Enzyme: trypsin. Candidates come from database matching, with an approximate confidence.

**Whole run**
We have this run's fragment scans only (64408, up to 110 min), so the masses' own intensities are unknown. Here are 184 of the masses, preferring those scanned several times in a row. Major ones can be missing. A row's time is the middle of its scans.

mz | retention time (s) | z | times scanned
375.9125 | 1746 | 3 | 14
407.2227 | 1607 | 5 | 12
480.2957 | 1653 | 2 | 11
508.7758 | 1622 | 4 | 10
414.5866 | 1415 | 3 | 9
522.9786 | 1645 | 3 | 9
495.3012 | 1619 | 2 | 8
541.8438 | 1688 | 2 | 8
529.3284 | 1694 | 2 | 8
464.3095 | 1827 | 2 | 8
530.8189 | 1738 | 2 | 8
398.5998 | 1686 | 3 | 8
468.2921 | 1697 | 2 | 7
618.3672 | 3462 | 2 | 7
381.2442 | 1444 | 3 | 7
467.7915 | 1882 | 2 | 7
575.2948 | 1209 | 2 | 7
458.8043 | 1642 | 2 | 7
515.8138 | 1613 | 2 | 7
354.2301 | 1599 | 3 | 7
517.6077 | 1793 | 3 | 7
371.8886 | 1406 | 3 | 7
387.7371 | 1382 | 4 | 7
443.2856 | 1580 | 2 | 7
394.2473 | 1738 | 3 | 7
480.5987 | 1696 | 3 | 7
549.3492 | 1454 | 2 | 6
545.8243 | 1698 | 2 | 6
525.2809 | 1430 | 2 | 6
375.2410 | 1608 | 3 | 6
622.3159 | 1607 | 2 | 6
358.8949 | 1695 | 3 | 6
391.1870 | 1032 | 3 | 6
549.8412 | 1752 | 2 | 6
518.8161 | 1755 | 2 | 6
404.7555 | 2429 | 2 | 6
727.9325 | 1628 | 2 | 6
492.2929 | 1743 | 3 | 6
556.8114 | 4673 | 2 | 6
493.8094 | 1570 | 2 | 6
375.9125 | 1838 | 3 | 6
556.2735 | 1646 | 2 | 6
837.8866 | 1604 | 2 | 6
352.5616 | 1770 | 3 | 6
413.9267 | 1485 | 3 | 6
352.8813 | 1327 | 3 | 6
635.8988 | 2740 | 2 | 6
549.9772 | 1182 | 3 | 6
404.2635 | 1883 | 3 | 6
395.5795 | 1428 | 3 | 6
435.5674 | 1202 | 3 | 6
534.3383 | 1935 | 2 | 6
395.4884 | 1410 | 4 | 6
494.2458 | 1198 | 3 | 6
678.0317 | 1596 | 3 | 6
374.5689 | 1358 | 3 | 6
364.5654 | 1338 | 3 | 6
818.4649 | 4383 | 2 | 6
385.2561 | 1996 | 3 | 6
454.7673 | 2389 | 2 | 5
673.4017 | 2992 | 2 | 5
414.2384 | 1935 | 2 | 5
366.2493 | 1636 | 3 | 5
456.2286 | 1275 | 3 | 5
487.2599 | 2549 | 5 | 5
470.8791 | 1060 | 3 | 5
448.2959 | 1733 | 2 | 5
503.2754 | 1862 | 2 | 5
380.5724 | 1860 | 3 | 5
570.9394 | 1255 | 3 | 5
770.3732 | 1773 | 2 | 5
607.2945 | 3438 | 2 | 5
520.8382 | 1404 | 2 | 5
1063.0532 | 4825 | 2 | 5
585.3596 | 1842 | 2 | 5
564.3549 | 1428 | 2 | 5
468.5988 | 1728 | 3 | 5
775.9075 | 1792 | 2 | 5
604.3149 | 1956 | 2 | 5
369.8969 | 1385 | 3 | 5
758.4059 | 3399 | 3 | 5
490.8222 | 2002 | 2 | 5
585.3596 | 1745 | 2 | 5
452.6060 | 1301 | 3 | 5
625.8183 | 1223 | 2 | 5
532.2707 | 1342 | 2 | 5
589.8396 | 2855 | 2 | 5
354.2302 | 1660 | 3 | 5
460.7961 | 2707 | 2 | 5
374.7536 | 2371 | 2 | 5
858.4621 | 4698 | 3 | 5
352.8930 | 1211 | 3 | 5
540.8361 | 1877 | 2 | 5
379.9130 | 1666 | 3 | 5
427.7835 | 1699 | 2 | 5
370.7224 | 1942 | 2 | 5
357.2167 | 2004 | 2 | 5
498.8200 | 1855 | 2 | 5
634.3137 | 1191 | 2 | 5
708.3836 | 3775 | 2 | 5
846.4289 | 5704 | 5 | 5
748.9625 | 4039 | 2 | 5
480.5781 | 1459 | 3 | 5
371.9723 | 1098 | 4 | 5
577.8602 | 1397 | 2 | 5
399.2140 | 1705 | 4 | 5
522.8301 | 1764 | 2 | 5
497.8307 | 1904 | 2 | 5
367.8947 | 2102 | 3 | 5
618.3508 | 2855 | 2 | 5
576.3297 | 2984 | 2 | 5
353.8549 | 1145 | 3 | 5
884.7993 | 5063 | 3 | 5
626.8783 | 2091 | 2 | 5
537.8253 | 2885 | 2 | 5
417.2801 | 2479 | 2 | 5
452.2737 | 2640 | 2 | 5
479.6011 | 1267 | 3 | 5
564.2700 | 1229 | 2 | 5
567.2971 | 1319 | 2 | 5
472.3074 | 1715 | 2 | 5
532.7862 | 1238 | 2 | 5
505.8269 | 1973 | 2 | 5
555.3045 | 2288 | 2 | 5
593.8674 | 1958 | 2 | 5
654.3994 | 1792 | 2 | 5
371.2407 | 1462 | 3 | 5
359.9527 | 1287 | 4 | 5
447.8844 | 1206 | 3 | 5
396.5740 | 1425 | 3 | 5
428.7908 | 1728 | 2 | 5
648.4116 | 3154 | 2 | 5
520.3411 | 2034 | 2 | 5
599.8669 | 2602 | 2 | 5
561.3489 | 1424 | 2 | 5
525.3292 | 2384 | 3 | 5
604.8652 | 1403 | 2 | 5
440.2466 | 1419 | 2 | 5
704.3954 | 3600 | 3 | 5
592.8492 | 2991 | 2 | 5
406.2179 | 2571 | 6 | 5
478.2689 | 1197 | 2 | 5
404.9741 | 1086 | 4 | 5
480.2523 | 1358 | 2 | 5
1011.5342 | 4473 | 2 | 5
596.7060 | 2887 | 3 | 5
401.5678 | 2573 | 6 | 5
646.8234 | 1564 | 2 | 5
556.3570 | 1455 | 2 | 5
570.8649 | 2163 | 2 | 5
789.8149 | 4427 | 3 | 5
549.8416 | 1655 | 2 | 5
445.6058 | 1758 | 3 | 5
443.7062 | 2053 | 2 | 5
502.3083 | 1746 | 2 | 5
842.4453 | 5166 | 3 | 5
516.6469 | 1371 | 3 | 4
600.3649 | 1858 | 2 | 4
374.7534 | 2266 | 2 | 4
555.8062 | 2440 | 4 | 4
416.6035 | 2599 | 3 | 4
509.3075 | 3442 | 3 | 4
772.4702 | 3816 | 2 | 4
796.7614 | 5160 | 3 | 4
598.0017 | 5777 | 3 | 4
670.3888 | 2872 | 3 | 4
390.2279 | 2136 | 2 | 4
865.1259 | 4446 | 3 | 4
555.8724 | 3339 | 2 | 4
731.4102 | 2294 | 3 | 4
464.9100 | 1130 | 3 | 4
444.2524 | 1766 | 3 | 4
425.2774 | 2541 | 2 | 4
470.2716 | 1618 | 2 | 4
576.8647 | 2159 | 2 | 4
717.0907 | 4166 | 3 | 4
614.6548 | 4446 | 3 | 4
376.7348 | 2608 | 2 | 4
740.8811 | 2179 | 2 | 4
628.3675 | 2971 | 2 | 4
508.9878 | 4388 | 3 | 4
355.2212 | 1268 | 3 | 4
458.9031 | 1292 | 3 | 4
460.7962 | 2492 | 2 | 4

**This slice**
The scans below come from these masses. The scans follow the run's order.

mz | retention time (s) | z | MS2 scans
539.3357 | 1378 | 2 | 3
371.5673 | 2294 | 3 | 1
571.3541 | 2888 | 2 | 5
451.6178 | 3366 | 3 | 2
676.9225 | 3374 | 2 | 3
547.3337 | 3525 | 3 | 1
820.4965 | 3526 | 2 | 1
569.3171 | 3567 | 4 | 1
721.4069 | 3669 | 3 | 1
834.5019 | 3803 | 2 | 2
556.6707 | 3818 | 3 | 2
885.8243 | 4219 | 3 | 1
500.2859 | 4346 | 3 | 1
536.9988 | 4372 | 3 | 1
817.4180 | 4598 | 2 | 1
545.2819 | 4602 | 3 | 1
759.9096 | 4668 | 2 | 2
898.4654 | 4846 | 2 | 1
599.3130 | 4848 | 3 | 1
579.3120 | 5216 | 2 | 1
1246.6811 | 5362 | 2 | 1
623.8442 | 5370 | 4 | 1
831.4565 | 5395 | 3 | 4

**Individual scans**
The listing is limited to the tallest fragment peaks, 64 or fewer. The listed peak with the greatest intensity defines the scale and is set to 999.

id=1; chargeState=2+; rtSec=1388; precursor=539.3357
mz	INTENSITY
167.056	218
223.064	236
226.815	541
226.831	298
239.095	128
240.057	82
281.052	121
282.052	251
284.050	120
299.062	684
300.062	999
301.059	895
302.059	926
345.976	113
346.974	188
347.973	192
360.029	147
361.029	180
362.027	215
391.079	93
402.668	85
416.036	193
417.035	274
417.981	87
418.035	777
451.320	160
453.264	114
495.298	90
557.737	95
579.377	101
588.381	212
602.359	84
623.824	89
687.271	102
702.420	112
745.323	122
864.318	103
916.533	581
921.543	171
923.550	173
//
Ion assignments: -
Candidate sequences: no reliable match

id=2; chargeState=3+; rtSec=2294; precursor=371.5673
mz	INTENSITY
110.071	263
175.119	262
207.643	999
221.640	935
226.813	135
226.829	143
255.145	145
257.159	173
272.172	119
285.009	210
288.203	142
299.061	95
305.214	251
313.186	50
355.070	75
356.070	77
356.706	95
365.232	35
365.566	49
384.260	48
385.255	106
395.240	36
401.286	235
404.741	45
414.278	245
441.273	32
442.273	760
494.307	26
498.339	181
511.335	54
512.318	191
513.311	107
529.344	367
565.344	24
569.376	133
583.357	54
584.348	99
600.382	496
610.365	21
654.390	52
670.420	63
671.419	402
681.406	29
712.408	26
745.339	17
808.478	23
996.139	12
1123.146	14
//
Ion assignments: 175.119 = y1; 288.203 = y2; 401.286 = y3; 529.344 = y4; 600.382 = y5; 671.419 = y6; 442.273 = b1; 221.640 = b1^2; 513.311 = b2; 257.159 = b2^2; 584.348 = b3; 712.408 = b4; 356.706 = b4^2; 384.260 = y3-NH3; 511.335 = y4-H2O; 512.318 = y4-NH3; 583.357 = y5-NH3; 654.390 = y6-NH3; 414.278 = a1; 365.566 = precursor-H2O^3; 313.186 = AQL internal; 110.071 = H immonium; 305.214 = cleaved tag
Candidate sequences:
* (tmtpro)-HAAQLLR (confidence 99%)

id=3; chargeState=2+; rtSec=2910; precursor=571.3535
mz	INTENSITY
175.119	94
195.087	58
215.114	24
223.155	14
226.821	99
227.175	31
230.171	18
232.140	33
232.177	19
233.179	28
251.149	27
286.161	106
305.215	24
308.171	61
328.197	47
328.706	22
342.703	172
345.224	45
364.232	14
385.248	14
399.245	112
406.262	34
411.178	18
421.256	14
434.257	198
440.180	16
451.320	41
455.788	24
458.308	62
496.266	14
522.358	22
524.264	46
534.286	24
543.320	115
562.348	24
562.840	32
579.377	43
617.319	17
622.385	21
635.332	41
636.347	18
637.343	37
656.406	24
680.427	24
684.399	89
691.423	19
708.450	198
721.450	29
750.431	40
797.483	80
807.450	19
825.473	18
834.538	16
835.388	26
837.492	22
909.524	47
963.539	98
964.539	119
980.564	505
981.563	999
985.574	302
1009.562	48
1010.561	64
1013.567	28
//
Ion assignments: 175.119 = y1; 232.140 = y2; 345.224 = y3; 458.308 = y4; 708.450 = y6; 434.257 = b1; 684.399 = b3; 797.483 = b4; 399.245 = b4^2; 455.788 = b5^2; 215.114 = y2-NH3; 328.197 = y3-NH3; 691.423 = y6-NH3; 406.262 = a1; 543.320 = a2; 656.406 = a3; 562.348 = precursor-H2O^2; 562.840 = precursor-NH3^2; 364.232 = HIL internal; 305.215 = cleaved tag
Candidate sequences:
* (tmtpro)-EHILLGR (confidence 95%)

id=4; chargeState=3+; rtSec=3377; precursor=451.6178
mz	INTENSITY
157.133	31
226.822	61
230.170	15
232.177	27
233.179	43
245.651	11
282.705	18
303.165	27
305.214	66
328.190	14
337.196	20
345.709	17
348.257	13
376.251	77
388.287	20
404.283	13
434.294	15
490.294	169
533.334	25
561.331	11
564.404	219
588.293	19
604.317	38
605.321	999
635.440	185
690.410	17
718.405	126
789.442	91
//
Ion assignments: 564.404 = y2; 282.705 = y2^2; 635.440 = y3; 376.251 = b1; 490.294 = b2; 605.321 = b3; 718.405 = b4; 789.442 = b5; 434.294 = y1-NH3; 588.293 = b3-NH3; 348.257 = a1; 690.410 = a4; 305.214 = cleaved tag
Candidate sequences:
* (tmtpro)-ANDIALK(tmtpro) (confidence 98%)

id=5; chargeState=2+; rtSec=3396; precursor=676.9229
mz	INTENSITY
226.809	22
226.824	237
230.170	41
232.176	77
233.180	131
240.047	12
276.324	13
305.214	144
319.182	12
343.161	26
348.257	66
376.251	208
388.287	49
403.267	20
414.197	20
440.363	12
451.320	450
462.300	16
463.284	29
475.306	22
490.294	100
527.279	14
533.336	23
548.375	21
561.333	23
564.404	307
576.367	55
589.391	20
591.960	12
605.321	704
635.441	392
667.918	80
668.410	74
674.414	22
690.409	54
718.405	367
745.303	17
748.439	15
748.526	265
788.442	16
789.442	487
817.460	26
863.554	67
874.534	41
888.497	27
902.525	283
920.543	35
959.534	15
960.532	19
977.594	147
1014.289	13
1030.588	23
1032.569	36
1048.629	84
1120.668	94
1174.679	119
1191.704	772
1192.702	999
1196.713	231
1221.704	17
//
The same neutral mass as scan 4, in a different charge state and at about the same time. The peaks in common include that scan's b1, b2, b3, b4, b5, y2 and y3.
Ion assignments: 451.320 = y1; 564.404 = y2; 635.441 = y3; 748.526 = y4; 863.554 = y5; 977.594 = y6; 376.251 = b1; 490.294 = b2; 605.321 = b3; 718.405 = b4; 789.442 = b5; 902.525 = b6; 348.257 = a1; 462.300 = a2; 690.409 = a4; 874.534 = a6; 667.918 = precursor-H2O^2; 668.410 = precursor-NH3^2; 343.161 = NDI internal; 414.197 = NDIA internal; 305.214 = cleaved tag
Candidate sequences:
* (tmtpro)-ANDIALK(tmtpro) (confidence 99%)

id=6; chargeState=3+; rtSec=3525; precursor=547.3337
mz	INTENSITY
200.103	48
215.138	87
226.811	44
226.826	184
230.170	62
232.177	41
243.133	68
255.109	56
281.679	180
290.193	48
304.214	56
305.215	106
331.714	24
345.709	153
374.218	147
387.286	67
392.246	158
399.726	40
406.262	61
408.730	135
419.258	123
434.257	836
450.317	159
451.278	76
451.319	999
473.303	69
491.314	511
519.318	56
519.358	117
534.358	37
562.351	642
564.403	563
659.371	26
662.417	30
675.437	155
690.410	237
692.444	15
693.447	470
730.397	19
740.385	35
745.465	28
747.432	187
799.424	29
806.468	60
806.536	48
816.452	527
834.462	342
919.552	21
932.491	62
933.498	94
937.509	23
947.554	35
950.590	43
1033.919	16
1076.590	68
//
Ion assignments: 451.319 = y1; 564.403 = y2; 693.447 = y3; 806.536 = y4; 950.590 = y6; 392.246 = b1; 491.314 = b2; 562.351 = b3; 690.410 = b4; 747.432 = b5; 834.462 = b6; 947.554 = b7; 1076.590 = b8; 675.437 = y3-H2O; 473.303 = b2-H2O; 816.452 = b6-H2O; 534.358 = a3; 662.417 = a4; 806.468 = a6; 919.552 = a7; 200.103 = AQ internal; 215.138 = IE-CO internal; 243.133 = IE internal; 305.215 = cleaved tag
Candidate sequences:
* (tmtpro)-SVAQGSIEIK(tmtpro) (confidence 99%)

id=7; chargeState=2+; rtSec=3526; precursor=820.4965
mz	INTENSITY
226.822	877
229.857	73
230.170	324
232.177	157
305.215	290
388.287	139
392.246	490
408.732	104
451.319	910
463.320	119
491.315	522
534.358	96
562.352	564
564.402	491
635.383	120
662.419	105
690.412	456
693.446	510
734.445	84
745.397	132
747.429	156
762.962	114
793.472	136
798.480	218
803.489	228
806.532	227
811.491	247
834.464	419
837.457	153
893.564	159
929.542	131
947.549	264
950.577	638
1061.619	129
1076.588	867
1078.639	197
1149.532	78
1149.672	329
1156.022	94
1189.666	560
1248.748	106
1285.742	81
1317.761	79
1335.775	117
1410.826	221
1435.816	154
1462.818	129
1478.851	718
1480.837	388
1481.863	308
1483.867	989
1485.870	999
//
Same neutral mass as scan 6, in a different charge state and at about the same time. The peaks in common include scan 6's b6, b7, b8, y1, y2, y3, y4 and y6.
Ion assignments: 451.319 = y1; 564.402 = y2; 693.446 = y3; 806.532 = y4; 893.564 = y5; 950.577 = y6; 1078.639 = y7; 1149.672 = y8; 1248.748 = y9; 392.246 = b1; 491.315 = b2; 562.352 = b3; 690.412 = b4; 747.429 = b5; 834.464 = b6; 947.549 = b7; 1076.588 = b8; 1189.666 = b9; 1061.619 = y7-NH3; 929.542 = b7-H2O; 463.320 = a2; 534.358 = a3; 662.419 = a4; 811.491 = precursor-H2O^2; 305.215 = cleaved tag
Candidate sequences:
* (tmtpro)-SVAQGSIEIK(tmtpro) (confidence 99%)

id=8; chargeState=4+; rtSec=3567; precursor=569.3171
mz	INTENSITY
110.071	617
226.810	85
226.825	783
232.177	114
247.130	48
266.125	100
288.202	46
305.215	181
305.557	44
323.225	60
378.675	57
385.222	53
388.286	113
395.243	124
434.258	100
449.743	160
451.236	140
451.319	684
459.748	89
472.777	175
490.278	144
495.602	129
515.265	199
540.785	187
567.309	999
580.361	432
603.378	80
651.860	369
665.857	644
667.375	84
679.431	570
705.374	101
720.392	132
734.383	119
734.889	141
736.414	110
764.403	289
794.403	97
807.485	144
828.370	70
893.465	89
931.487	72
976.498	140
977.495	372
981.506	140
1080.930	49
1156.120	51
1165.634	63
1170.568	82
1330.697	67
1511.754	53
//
Ion assignments: 451.319 = y1; 580.361 = y2; 679.431 = y3; 807.485 = y4; 472.777 = y5^2; 567.309 = b2; 540.785 = b6^2; 1330.697 = b8; 665.857 = b8^2; 734.383 = b9^2; 395.243 = y4-H2O^2; 266.125 = HQ internal; 385.222 = DLR internal; 110.071 = H immonium; 305.215 = cleaved tag; 734.889 = b9^2 iso1
Candidate sequences:
* (tmtpro)-FDLRDELHHQVEK(tmtpro) (confidence 99%)

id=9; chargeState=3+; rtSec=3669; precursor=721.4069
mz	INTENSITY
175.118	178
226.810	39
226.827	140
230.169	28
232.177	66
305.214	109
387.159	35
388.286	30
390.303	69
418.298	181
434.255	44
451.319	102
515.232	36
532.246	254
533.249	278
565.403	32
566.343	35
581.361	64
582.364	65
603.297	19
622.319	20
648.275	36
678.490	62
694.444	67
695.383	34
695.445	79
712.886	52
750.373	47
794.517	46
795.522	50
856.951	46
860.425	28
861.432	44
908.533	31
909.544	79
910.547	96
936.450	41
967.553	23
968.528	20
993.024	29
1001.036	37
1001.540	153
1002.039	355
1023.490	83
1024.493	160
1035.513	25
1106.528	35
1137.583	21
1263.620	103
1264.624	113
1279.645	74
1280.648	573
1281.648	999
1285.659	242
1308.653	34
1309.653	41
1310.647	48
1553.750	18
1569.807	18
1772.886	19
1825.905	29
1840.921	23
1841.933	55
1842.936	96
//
Ion assignments: 451.319 = y1; 566.343 = y2; 695.383 = y3; 434.255 = b1; 622.319 = b3; 750.373 = b4; 936.450 = b5; 1035.513 = b6; 305.214 = cleaved tag
Candidate sequences:
* (tmtpro)-EMGQWVK(tmtpro)EDK(tmtpro) (confidence 90%)

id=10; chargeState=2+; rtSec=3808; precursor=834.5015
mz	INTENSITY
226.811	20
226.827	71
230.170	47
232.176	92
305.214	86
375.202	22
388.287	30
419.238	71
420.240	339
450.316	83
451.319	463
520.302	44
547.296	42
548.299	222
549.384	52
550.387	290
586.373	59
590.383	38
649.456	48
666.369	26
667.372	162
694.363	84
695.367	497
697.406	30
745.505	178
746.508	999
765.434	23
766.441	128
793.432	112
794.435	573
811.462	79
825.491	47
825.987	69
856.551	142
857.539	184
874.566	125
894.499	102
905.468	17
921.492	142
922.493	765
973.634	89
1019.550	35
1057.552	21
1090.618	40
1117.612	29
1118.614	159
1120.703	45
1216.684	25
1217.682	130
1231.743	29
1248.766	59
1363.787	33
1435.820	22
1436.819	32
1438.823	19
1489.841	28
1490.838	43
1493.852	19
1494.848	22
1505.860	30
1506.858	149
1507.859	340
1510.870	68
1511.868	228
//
Ion assignments: 451.319 = y1; 550.387 = y2; 649.456 = y3; 746.508 = y4; 874.566 = y5; 973.634 = y6; 1120.703 = y7; 1248.766 = y8; 420.240 = b1; 548.299 = b2; 695.367 = b3; 794.435 = b4; 922.493 = b5; 1019.550 = b6; 1118.614 = b7; 1217.682 = b8; 857.539 = y5-NH3; 1231.743 = y8-NH3; 905.468 = b5-NH3; 520.302 = a2; 667.372 = a3; 766.441 = a4; 894.499 = a5; 1090.618 = a7; 825.491 = precursor-H2O^2; 825.987 = precursor-NH3^2; 375.202 = QFV internal; 305.214 = cleaved tag
Candidate sequences:
* (tmtpro)-DQFVQPVVK(tmtpro) (confidence 99%)

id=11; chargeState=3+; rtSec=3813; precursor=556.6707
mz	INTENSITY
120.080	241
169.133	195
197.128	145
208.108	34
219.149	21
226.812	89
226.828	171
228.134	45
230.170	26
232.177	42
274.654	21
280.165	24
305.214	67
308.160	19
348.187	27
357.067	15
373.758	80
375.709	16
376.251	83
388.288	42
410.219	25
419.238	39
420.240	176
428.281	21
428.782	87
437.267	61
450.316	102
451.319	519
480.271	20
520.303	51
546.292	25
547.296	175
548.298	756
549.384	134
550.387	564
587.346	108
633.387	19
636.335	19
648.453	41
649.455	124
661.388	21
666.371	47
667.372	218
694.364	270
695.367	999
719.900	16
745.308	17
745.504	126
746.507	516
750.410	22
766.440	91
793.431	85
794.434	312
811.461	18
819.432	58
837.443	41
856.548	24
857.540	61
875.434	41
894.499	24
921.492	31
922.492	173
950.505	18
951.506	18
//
The same neutral mass as scan 10, at another charge and at about the same time. Shared peaks include that scan's b2, b3, b4, b5, y1, y2, y3 and y4.
Ion assignments: 451.319 = y1; 550.387 = y2; 649.455 = y3; 746.507 = y4; 373.758 = y4^2; 420.240 = b1; 548.298 = b2; 695.367 = b3; 794.434 = b4; 922.492 = b5; 857.540 = y5-NH3; 520.303 = a2; 667.372 = a3; 766.440 = a4; 894.499 = a5; 169.133 = PV-CO internal; 197.128 = PV internal; 228.134 = VQ internal; 120.080 = F immonium; 305.214 = cleaved tag
Candidate sequences:
* (tmtpro)-DQFVQPVVK(tmtpro) (confidence 99%)

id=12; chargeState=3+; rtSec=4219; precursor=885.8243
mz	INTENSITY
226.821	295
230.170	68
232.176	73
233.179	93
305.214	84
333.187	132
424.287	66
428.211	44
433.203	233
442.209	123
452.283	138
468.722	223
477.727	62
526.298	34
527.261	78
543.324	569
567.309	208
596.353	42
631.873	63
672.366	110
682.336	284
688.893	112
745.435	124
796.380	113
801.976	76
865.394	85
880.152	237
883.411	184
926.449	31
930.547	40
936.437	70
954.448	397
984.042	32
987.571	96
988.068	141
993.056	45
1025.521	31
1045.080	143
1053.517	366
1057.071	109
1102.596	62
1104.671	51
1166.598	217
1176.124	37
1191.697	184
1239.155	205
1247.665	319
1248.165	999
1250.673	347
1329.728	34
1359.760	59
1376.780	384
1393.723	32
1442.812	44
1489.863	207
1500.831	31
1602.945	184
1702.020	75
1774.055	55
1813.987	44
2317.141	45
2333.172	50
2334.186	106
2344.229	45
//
Ion assignments: 333.187 = y3; 543.324 = y5; 672.366 = y6; 1104.671 = y7; 1191.697 = y8; 596.353 = y8^2; 631.873 = y9^2; 1376.780 = y10; 688.893 = y10^2; 1489.863 = y11; 745.435 = y11^2; 1602.945 = y12; 801.976 = y12^2; 1702.020 = y13; 930.547 = y15^2; 987.571 = y16^2; 1045.080 = y17^2; 1102.596 = y18^2; 452.283 = b1; 567.309 = b2; 682.336 = b3; 796.380 = b4; 883.411 = b5; 954.448 = b6; 1053.517 = b7; 1166.598 = b8; 1393.723 = b10; 1057.071 = b14^2; 526.298 = y5-NH3; 1359.760 = y10-NH3; 865.394 = b5-H2O; 936.437 = b6-H2O; 984.042 = b13-NH3^2; 424.287 = a1; 926.449 = a6; 1025.521 = a7; 880.152 = precursor-NH3^3; 305.214 = cleaved tag; 988.068 = y16^2 iso1
Candidate sequences:
* (tmtpro)-FDDNSAVLINASK(tmtpro)EPIGTR (confidence 99%)

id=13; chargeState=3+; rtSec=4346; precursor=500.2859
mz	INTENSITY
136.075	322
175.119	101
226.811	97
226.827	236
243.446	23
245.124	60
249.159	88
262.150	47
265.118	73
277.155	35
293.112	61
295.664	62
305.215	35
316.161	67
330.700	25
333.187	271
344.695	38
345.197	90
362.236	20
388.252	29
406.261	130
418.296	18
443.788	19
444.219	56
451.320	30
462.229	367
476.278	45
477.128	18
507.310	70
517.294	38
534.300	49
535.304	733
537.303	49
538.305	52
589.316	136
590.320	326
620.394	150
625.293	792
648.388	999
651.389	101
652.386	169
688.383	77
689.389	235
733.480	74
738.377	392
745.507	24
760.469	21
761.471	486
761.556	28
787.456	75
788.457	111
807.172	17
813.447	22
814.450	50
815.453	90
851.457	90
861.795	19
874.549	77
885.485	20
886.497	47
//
Ion assignments: 175.119 = y1; 262.150 = y2; 333.187 = y3; 462.229 = y4; 625.293 = y5; 738.377 = y6; 851.457 = y7; 406.261 = b1; 535.304 = b2; 648.388 = b3; 761.471 = b4; 874.549 = b5; 245.124 = y2-NH3; 316.161 = y3-NH3; 444.219 = y4-H2O; 517.294 = b2-H2O; 507.310 = a2; 620.394 = a3; 733.480 = a4; 249.159 = LY-CO internal; 265.118 = YE-CO internal; 277.155 = LY internal; 293.112 = YE internal; 136.075 = Y immonium; 305.215 = cleaved tag
Candidate sequences:
* (tmtpro)-TELLLYEASR (confidence 99%)

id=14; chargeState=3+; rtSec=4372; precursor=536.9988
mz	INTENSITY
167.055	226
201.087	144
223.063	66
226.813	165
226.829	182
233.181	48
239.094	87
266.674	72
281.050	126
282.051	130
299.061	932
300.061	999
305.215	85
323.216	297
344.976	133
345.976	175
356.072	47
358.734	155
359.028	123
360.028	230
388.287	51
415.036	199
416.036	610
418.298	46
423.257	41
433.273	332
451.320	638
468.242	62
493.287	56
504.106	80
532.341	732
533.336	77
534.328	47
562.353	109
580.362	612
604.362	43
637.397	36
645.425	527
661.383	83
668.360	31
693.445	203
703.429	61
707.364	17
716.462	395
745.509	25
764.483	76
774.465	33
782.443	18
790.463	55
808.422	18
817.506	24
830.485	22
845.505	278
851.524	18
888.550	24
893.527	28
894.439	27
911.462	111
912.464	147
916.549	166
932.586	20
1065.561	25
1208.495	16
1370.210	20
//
Ion assignments: 451.320 = y1; 580.362 = y2; 693.445 = y3; 764.483 = y4; 893.527 = y5; 433.273 = b1; 532.341 = b2; 645.425 = b3; 716.462 = b4; 845.505 = b5; 916.549 = b6; 562.353 = y2-H2O; 817.506 = a5; 888.550 = a6; 305.215 = cleaved tag
Candidate sequences:
* (tmtpro)-QVLAEALEK(tmtpro) (confidence 99%)

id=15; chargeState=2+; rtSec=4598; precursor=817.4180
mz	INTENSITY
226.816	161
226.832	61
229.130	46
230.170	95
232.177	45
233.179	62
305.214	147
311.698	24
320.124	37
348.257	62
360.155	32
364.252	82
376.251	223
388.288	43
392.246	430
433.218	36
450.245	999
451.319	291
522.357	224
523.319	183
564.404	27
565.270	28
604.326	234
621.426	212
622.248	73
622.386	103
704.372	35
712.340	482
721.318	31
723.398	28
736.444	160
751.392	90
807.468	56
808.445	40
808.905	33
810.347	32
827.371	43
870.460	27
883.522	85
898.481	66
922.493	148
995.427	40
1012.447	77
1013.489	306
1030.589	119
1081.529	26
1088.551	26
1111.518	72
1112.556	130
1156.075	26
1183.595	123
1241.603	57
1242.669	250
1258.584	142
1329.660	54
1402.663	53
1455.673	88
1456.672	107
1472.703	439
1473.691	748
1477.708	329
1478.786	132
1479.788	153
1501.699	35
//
Ion assignments: 450.245 = y4; 565.270 = y5; 712.340 = y6; 827.371 = y7; 1012.447 = y9; 1111.518 = y10; 1258.584 = y11; 376.251 = b1; 523.319 = b2; 622.386 = b3; 807.468 = b5; 922.493 = b6; 1241.603 = b9; 229.130 = y2-NH3; 433.218 = y4-NH3; 810.347 = y7-NH3; 995.427 = y9-NH3; 348.257 = a1; 808.905 = precursor-NH3^2; 320.124 = FDG internal; 305.214 = cleaved tag
Candidate sequences:
* (tmtpro)-AFVNADFDGFAR (confidence 99%)

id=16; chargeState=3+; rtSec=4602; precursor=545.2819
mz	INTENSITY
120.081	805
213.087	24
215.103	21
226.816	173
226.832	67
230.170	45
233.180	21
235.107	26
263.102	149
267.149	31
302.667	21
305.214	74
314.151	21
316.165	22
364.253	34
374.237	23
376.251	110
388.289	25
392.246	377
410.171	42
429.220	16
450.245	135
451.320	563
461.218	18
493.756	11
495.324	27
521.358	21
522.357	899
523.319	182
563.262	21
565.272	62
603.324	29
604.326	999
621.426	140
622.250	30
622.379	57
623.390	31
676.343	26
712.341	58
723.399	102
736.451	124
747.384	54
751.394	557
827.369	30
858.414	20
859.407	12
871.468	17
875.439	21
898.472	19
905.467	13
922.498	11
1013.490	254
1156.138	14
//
Same neutral mass as scan 15, at another charge and at about the same time. The peaks in common include that scan's b1, b2, b6, y4, y5, y6 and y7.
Ion assignments: 450.245 = y4; 565.272 = y5; 712.341 = y6; 827.369 = y7; 376.251 = b1; 523.319 = b2; 922.498 = b6; 905.467 = b6-NH3; 495.324 = a2; 120.081 = F immonium; 305.214 = cleaved tag
Candidate sequences:
* (tmtpro)-AFVNADFDGFAR (confidence 99%)
Likely co-fragmented peptide: (tmtpro)-SPDFFDVAK(tmtpro) (3+, m/z 545.31): 451.320 = y1; 522.357 = y2; 604.326 = b3; 621.426 = y3; 736.451 = y4; 751.394 = b4; 1013.490 = b6

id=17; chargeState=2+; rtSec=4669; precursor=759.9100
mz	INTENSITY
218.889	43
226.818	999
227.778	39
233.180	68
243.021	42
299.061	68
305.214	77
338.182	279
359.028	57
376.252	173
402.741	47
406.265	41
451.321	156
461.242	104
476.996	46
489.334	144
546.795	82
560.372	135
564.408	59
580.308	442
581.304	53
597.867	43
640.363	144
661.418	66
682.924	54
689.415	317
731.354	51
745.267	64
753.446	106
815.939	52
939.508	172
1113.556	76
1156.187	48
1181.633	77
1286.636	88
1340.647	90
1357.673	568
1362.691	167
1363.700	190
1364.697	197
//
Ion assignments: 338.182 = y2; 580.308 = y4; 1113.556 = y9; 406.265 = b1; 640.363 = b3; 753.446 = b4; 939.508 = b6; 1181.633 = b8; 305.214 = cleaved tag
Candidate sequences:
* (tmtpro)-TSFIADLEYR (confidence 99%)

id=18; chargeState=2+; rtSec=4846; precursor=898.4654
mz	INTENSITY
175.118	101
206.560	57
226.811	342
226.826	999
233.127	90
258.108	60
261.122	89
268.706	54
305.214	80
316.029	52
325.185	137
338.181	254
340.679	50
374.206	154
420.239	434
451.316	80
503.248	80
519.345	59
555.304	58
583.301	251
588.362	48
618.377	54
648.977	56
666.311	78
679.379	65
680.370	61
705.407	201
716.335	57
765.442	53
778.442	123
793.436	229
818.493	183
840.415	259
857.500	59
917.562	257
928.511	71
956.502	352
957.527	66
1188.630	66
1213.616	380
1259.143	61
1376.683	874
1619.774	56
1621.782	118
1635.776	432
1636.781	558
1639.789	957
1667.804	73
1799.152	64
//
Ion assignments: 175.118 = y1; 338.181 = y2; 840.415 = y6; 1213.616 = y9; 1376.683 = y10; 420.239 = b1; 583.301 = b2; 793.436 = b4; 956.502 = b5; 1621.782 = b10; 555.304 = a2; 765.442 = a4; 928.511 = a5; 374.206 = YPL internal; 503.248 = PYLE internal; 666.311 = PYLEY internal; 305.214 = cleaved tag
Candidate sequences:
* (tmtpro)-DYPLYPYLEYR (confidence 99%)

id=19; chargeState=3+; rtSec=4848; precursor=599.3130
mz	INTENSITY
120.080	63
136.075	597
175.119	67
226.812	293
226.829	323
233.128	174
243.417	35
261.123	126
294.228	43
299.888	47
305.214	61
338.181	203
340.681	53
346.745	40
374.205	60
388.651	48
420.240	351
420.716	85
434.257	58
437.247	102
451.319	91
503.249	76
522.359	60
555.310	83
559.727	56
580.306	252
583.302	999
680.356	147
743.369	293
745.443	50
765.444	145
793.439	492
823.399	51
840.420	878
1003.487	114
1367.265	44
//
The same neutral mass as scan 18, at another charge and at about the same time. Shared peaks include that scan's b1, b2, b4, y1, y2 and y6.
Ion assignments: 175.119 = y1; 338.181 = y2; 580.306 = y4; 743.369 = y5; 840.420 = y6; 420.716 = y6^2; 1003.487 = y7; 420.240 = b1; 583.302 = b2; 680.356 = b3; 793.439 = b4; 823.399 = y6-NH3; 555.310 = a2; 765.444 = a4; 233.128 = YP-CO internal; 261.123 = YP internal; 374.205 = YPL internal; 503.249 = PYLE internal; 136.075 = Y immonium; 305.214 = cleaved tag
Candidate sequences:
* (tmtpro)-DYPLYPYLEYR (confidence 99%)

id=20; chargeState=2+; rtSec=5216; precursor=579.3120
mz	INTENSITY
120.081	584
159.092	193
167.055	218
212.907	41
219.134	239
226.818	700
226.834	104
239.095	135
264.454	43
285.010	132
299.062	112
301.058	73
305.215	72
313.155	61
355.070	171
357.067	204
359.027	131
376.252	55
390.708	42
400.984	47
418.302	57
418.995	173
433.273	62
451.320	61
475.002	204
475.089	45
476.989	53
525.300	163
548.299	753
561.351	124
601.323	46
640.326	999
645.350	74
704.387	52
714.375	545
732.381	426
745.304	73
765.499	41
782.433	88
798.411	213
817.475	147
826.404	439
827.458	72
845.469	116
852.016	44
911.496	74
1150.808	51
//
Ion assignments: 313.155 = y2; 376.252 = b1; 433.273 = b2; 548.299 = b3; 645.350 = b4; 732.381 = b5; 845.469 = b6; 714.375 = b5-H2O; 827.458 = b6-H2O; 704.387 = a5; 817.475 = a6; 120.081 = F immonium; 305.215 = cleaved tag
Candidate sequences:
* (tmtpro)-AGDPSLFF (confidence 98%)

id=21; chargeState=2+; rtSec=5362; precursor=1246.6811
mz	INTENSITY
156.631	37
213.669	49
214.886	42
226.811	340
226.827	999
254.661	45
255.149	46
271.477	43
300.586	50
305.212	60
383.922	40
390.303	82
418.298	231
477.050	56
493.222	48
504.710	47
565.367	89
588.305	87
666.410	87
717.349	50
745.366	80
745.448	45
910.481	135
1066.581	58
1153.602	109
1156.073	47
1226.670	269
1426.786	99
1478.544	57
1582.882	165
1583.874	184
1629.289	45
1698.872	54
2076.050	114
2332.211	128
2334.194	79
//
Ion assignments: 588.305 = y5; 717.349 = y6; 1226.670 = y11; 1426.786 = y13; 1582.882 = y15; 418.298 = b1; 565.367 = b2; 666.410 = b3; 910.481 = b5; 1066.581 = b7; 1153.602 = b8; 390.303 = a1; 305.212 = cleaved tag; 1583.874 = y15 iso1
Candidate sequences:
* (tmtpro)-IFTEDGVSIPVTVIEVEANR (confidence 90%)

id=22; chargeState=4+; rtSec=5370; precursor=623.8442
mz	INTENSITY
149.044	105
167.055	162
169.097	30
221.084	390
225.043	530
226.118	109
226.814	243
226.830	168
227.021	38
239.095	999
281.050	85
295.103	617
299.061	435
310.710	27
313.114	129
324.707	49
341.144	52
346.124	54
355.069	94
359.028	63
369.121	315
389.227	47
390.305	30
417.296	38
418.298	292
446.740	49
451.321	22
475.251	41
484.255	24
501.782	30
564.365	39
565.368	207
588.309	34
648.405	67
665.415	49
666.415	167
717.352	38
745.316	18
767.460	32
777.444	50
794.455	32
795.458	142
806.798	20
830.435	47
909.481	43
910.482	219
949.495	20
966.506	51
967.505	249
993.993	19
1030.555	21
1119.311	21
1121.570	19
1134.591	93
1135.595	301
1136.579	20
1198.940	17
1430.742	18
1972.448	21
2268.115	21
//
The same neutral mass as scan 21, in a different charge state and at about the same time. The peaks in common include that scan's b1, b2, b3, b5, y5 and y6.
Ion assignments: 588.309 = y5; 717.352 = y6; 830.435 = y7; 1030.555 = y9; 418.298 = b1; 565.368 = b2; 666.415 = b3; 795.458 = b4; 910.482 = b5; 967.505 = b6; 648.405 = b3-H2O; 777.444 = b4-H2O; 949.495 = b6-H2O; 1135.595 = b8-H2O; 390.305 = a1; 767.460 = a4; 346.124 = TED internal
Candidate sequences:
* (tmtpro)-IFTEDGVSIPVTVIEVEANR (confidence 99%)

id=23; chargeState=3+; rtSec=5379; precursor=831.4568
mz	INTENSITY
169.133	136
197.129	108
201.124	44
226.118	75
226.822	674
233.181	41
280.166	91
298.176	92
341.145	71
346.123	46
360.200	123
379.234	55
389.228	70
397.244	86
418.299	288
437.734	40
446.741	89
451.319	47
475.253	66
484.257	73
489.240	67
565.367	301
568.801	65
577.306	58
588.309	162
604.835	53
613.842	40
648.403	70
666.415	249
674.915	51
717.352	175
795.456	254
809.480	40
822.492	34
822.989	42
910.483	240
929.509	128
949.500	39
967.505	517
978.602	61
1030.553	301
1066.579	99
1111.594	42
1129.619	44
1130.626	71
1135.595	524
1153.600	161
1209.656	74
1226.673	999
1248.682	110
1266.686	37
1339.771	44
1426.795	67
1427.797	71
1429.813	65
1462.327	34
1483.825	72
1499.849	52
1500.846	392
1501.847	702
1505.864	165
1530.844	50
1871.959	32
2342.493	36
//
The same neutral mass as scan 22, at another charge and at about the same time. Shared peaks include scan 22's b2, b3, b4, b5, b6, y5, y6 and y9.
Ion assignments: 360.200 = y3; 489.240 = y4; 588.309 = y5; 717.352 = y6; 929.509 = y8; 1030.553 = y9; 1129.619 = y10; 1226.673 = y11; 613.842 = y11^2; 1339.771 = y12; 1426.795 = y13; 418.299 = b1; 565.367 = b2; 666.415 = b3; 795.456 = b4; 910.483 = b5; 967.505 = b6; 1066.579 = b7; 1153.600 = b8; 1266.686 = b9; 1209.656 = y11-NH3; 604.835 = y11-H2O^2; 648.403 = b3-H2O; 949.500 = b6-H2O; 1135.595 = b8-H2O; 1248.682 = b9-H2O; 169.133 = PV-CO internal; 197.129 = PV internal; 201.124 = SI internal; 280.166 = SIP-H2O internal; 298.176 = SIP internal; 346.123 = TED internal; 397.244 = VSIP internal; 1427.797 = y13 iso1
Candidate sequences:
* (tmtpro)-IFTEDGVSIPVTVIEVEANR (confidence 99%)

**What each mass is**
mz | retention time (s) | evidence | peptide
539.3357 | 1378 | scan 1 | unassigned
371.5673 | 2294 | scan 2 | (tmtpro)-HAAQLLR
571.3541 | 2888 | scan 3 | (tmtpro)-EHILLGR
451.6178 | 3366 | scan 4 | (tmtpro)-ANDIALK(tmtpro)
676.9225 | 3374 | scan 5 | (tmtpro)-ANDIALK(tmtpro)
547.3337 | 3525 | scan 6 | (tmtpro)-SVAQGSIEIK(tmtpro)
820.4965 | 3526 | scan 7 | (tmtpro)-SVAQGSIEIK(tmtpro)
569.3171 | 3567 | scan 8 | (tmtpro)-FDLRDELHHQVEK(tmtpro)
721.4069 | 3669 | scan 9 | (tmtpro)-EMGQWVK(tmtpro)EDK(tmtpro)
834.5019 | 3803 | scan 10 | (tmtpro)-DQFVQPVVK(tmtpro)
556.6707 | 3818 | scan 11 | (tmtpro)-DQFVQPVVK(tmtpro)
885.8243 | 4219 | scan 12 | (tmtpro)-FDDNSAVLINASK(tmtpro)EPIGTR
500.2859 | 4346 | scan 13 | (tmtpro)-TELLLYEASR
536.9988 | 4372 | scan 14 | (tmtpro)-QVLAEALEK(tmtpro)
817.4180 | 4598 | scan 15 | (tmtpro)-AFVNADFDGFAR
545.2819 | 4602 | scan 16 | (tmtpro)-AFVNADFDGFAR
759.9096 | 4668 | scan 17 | (tmtpro)-TSFIADLEYR
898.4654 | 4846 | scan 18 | (tmtpro)-DYPLYPYLEYR
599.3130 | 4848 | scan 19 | (tmtpro)-DYPLYPYLEYR
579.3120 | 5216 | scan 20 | (tmtpro)-AGDPSLFF
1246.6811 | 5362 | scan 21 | (tmtpro)-IFTEDGVSIPVTVIEVEANR
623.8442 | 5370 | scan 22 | (tmtpro)-IFTEDGVSIPVTVIEVEANR
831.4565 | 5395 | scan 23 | (tmtpro)-IFTEDGVSIPVTVIEVEANR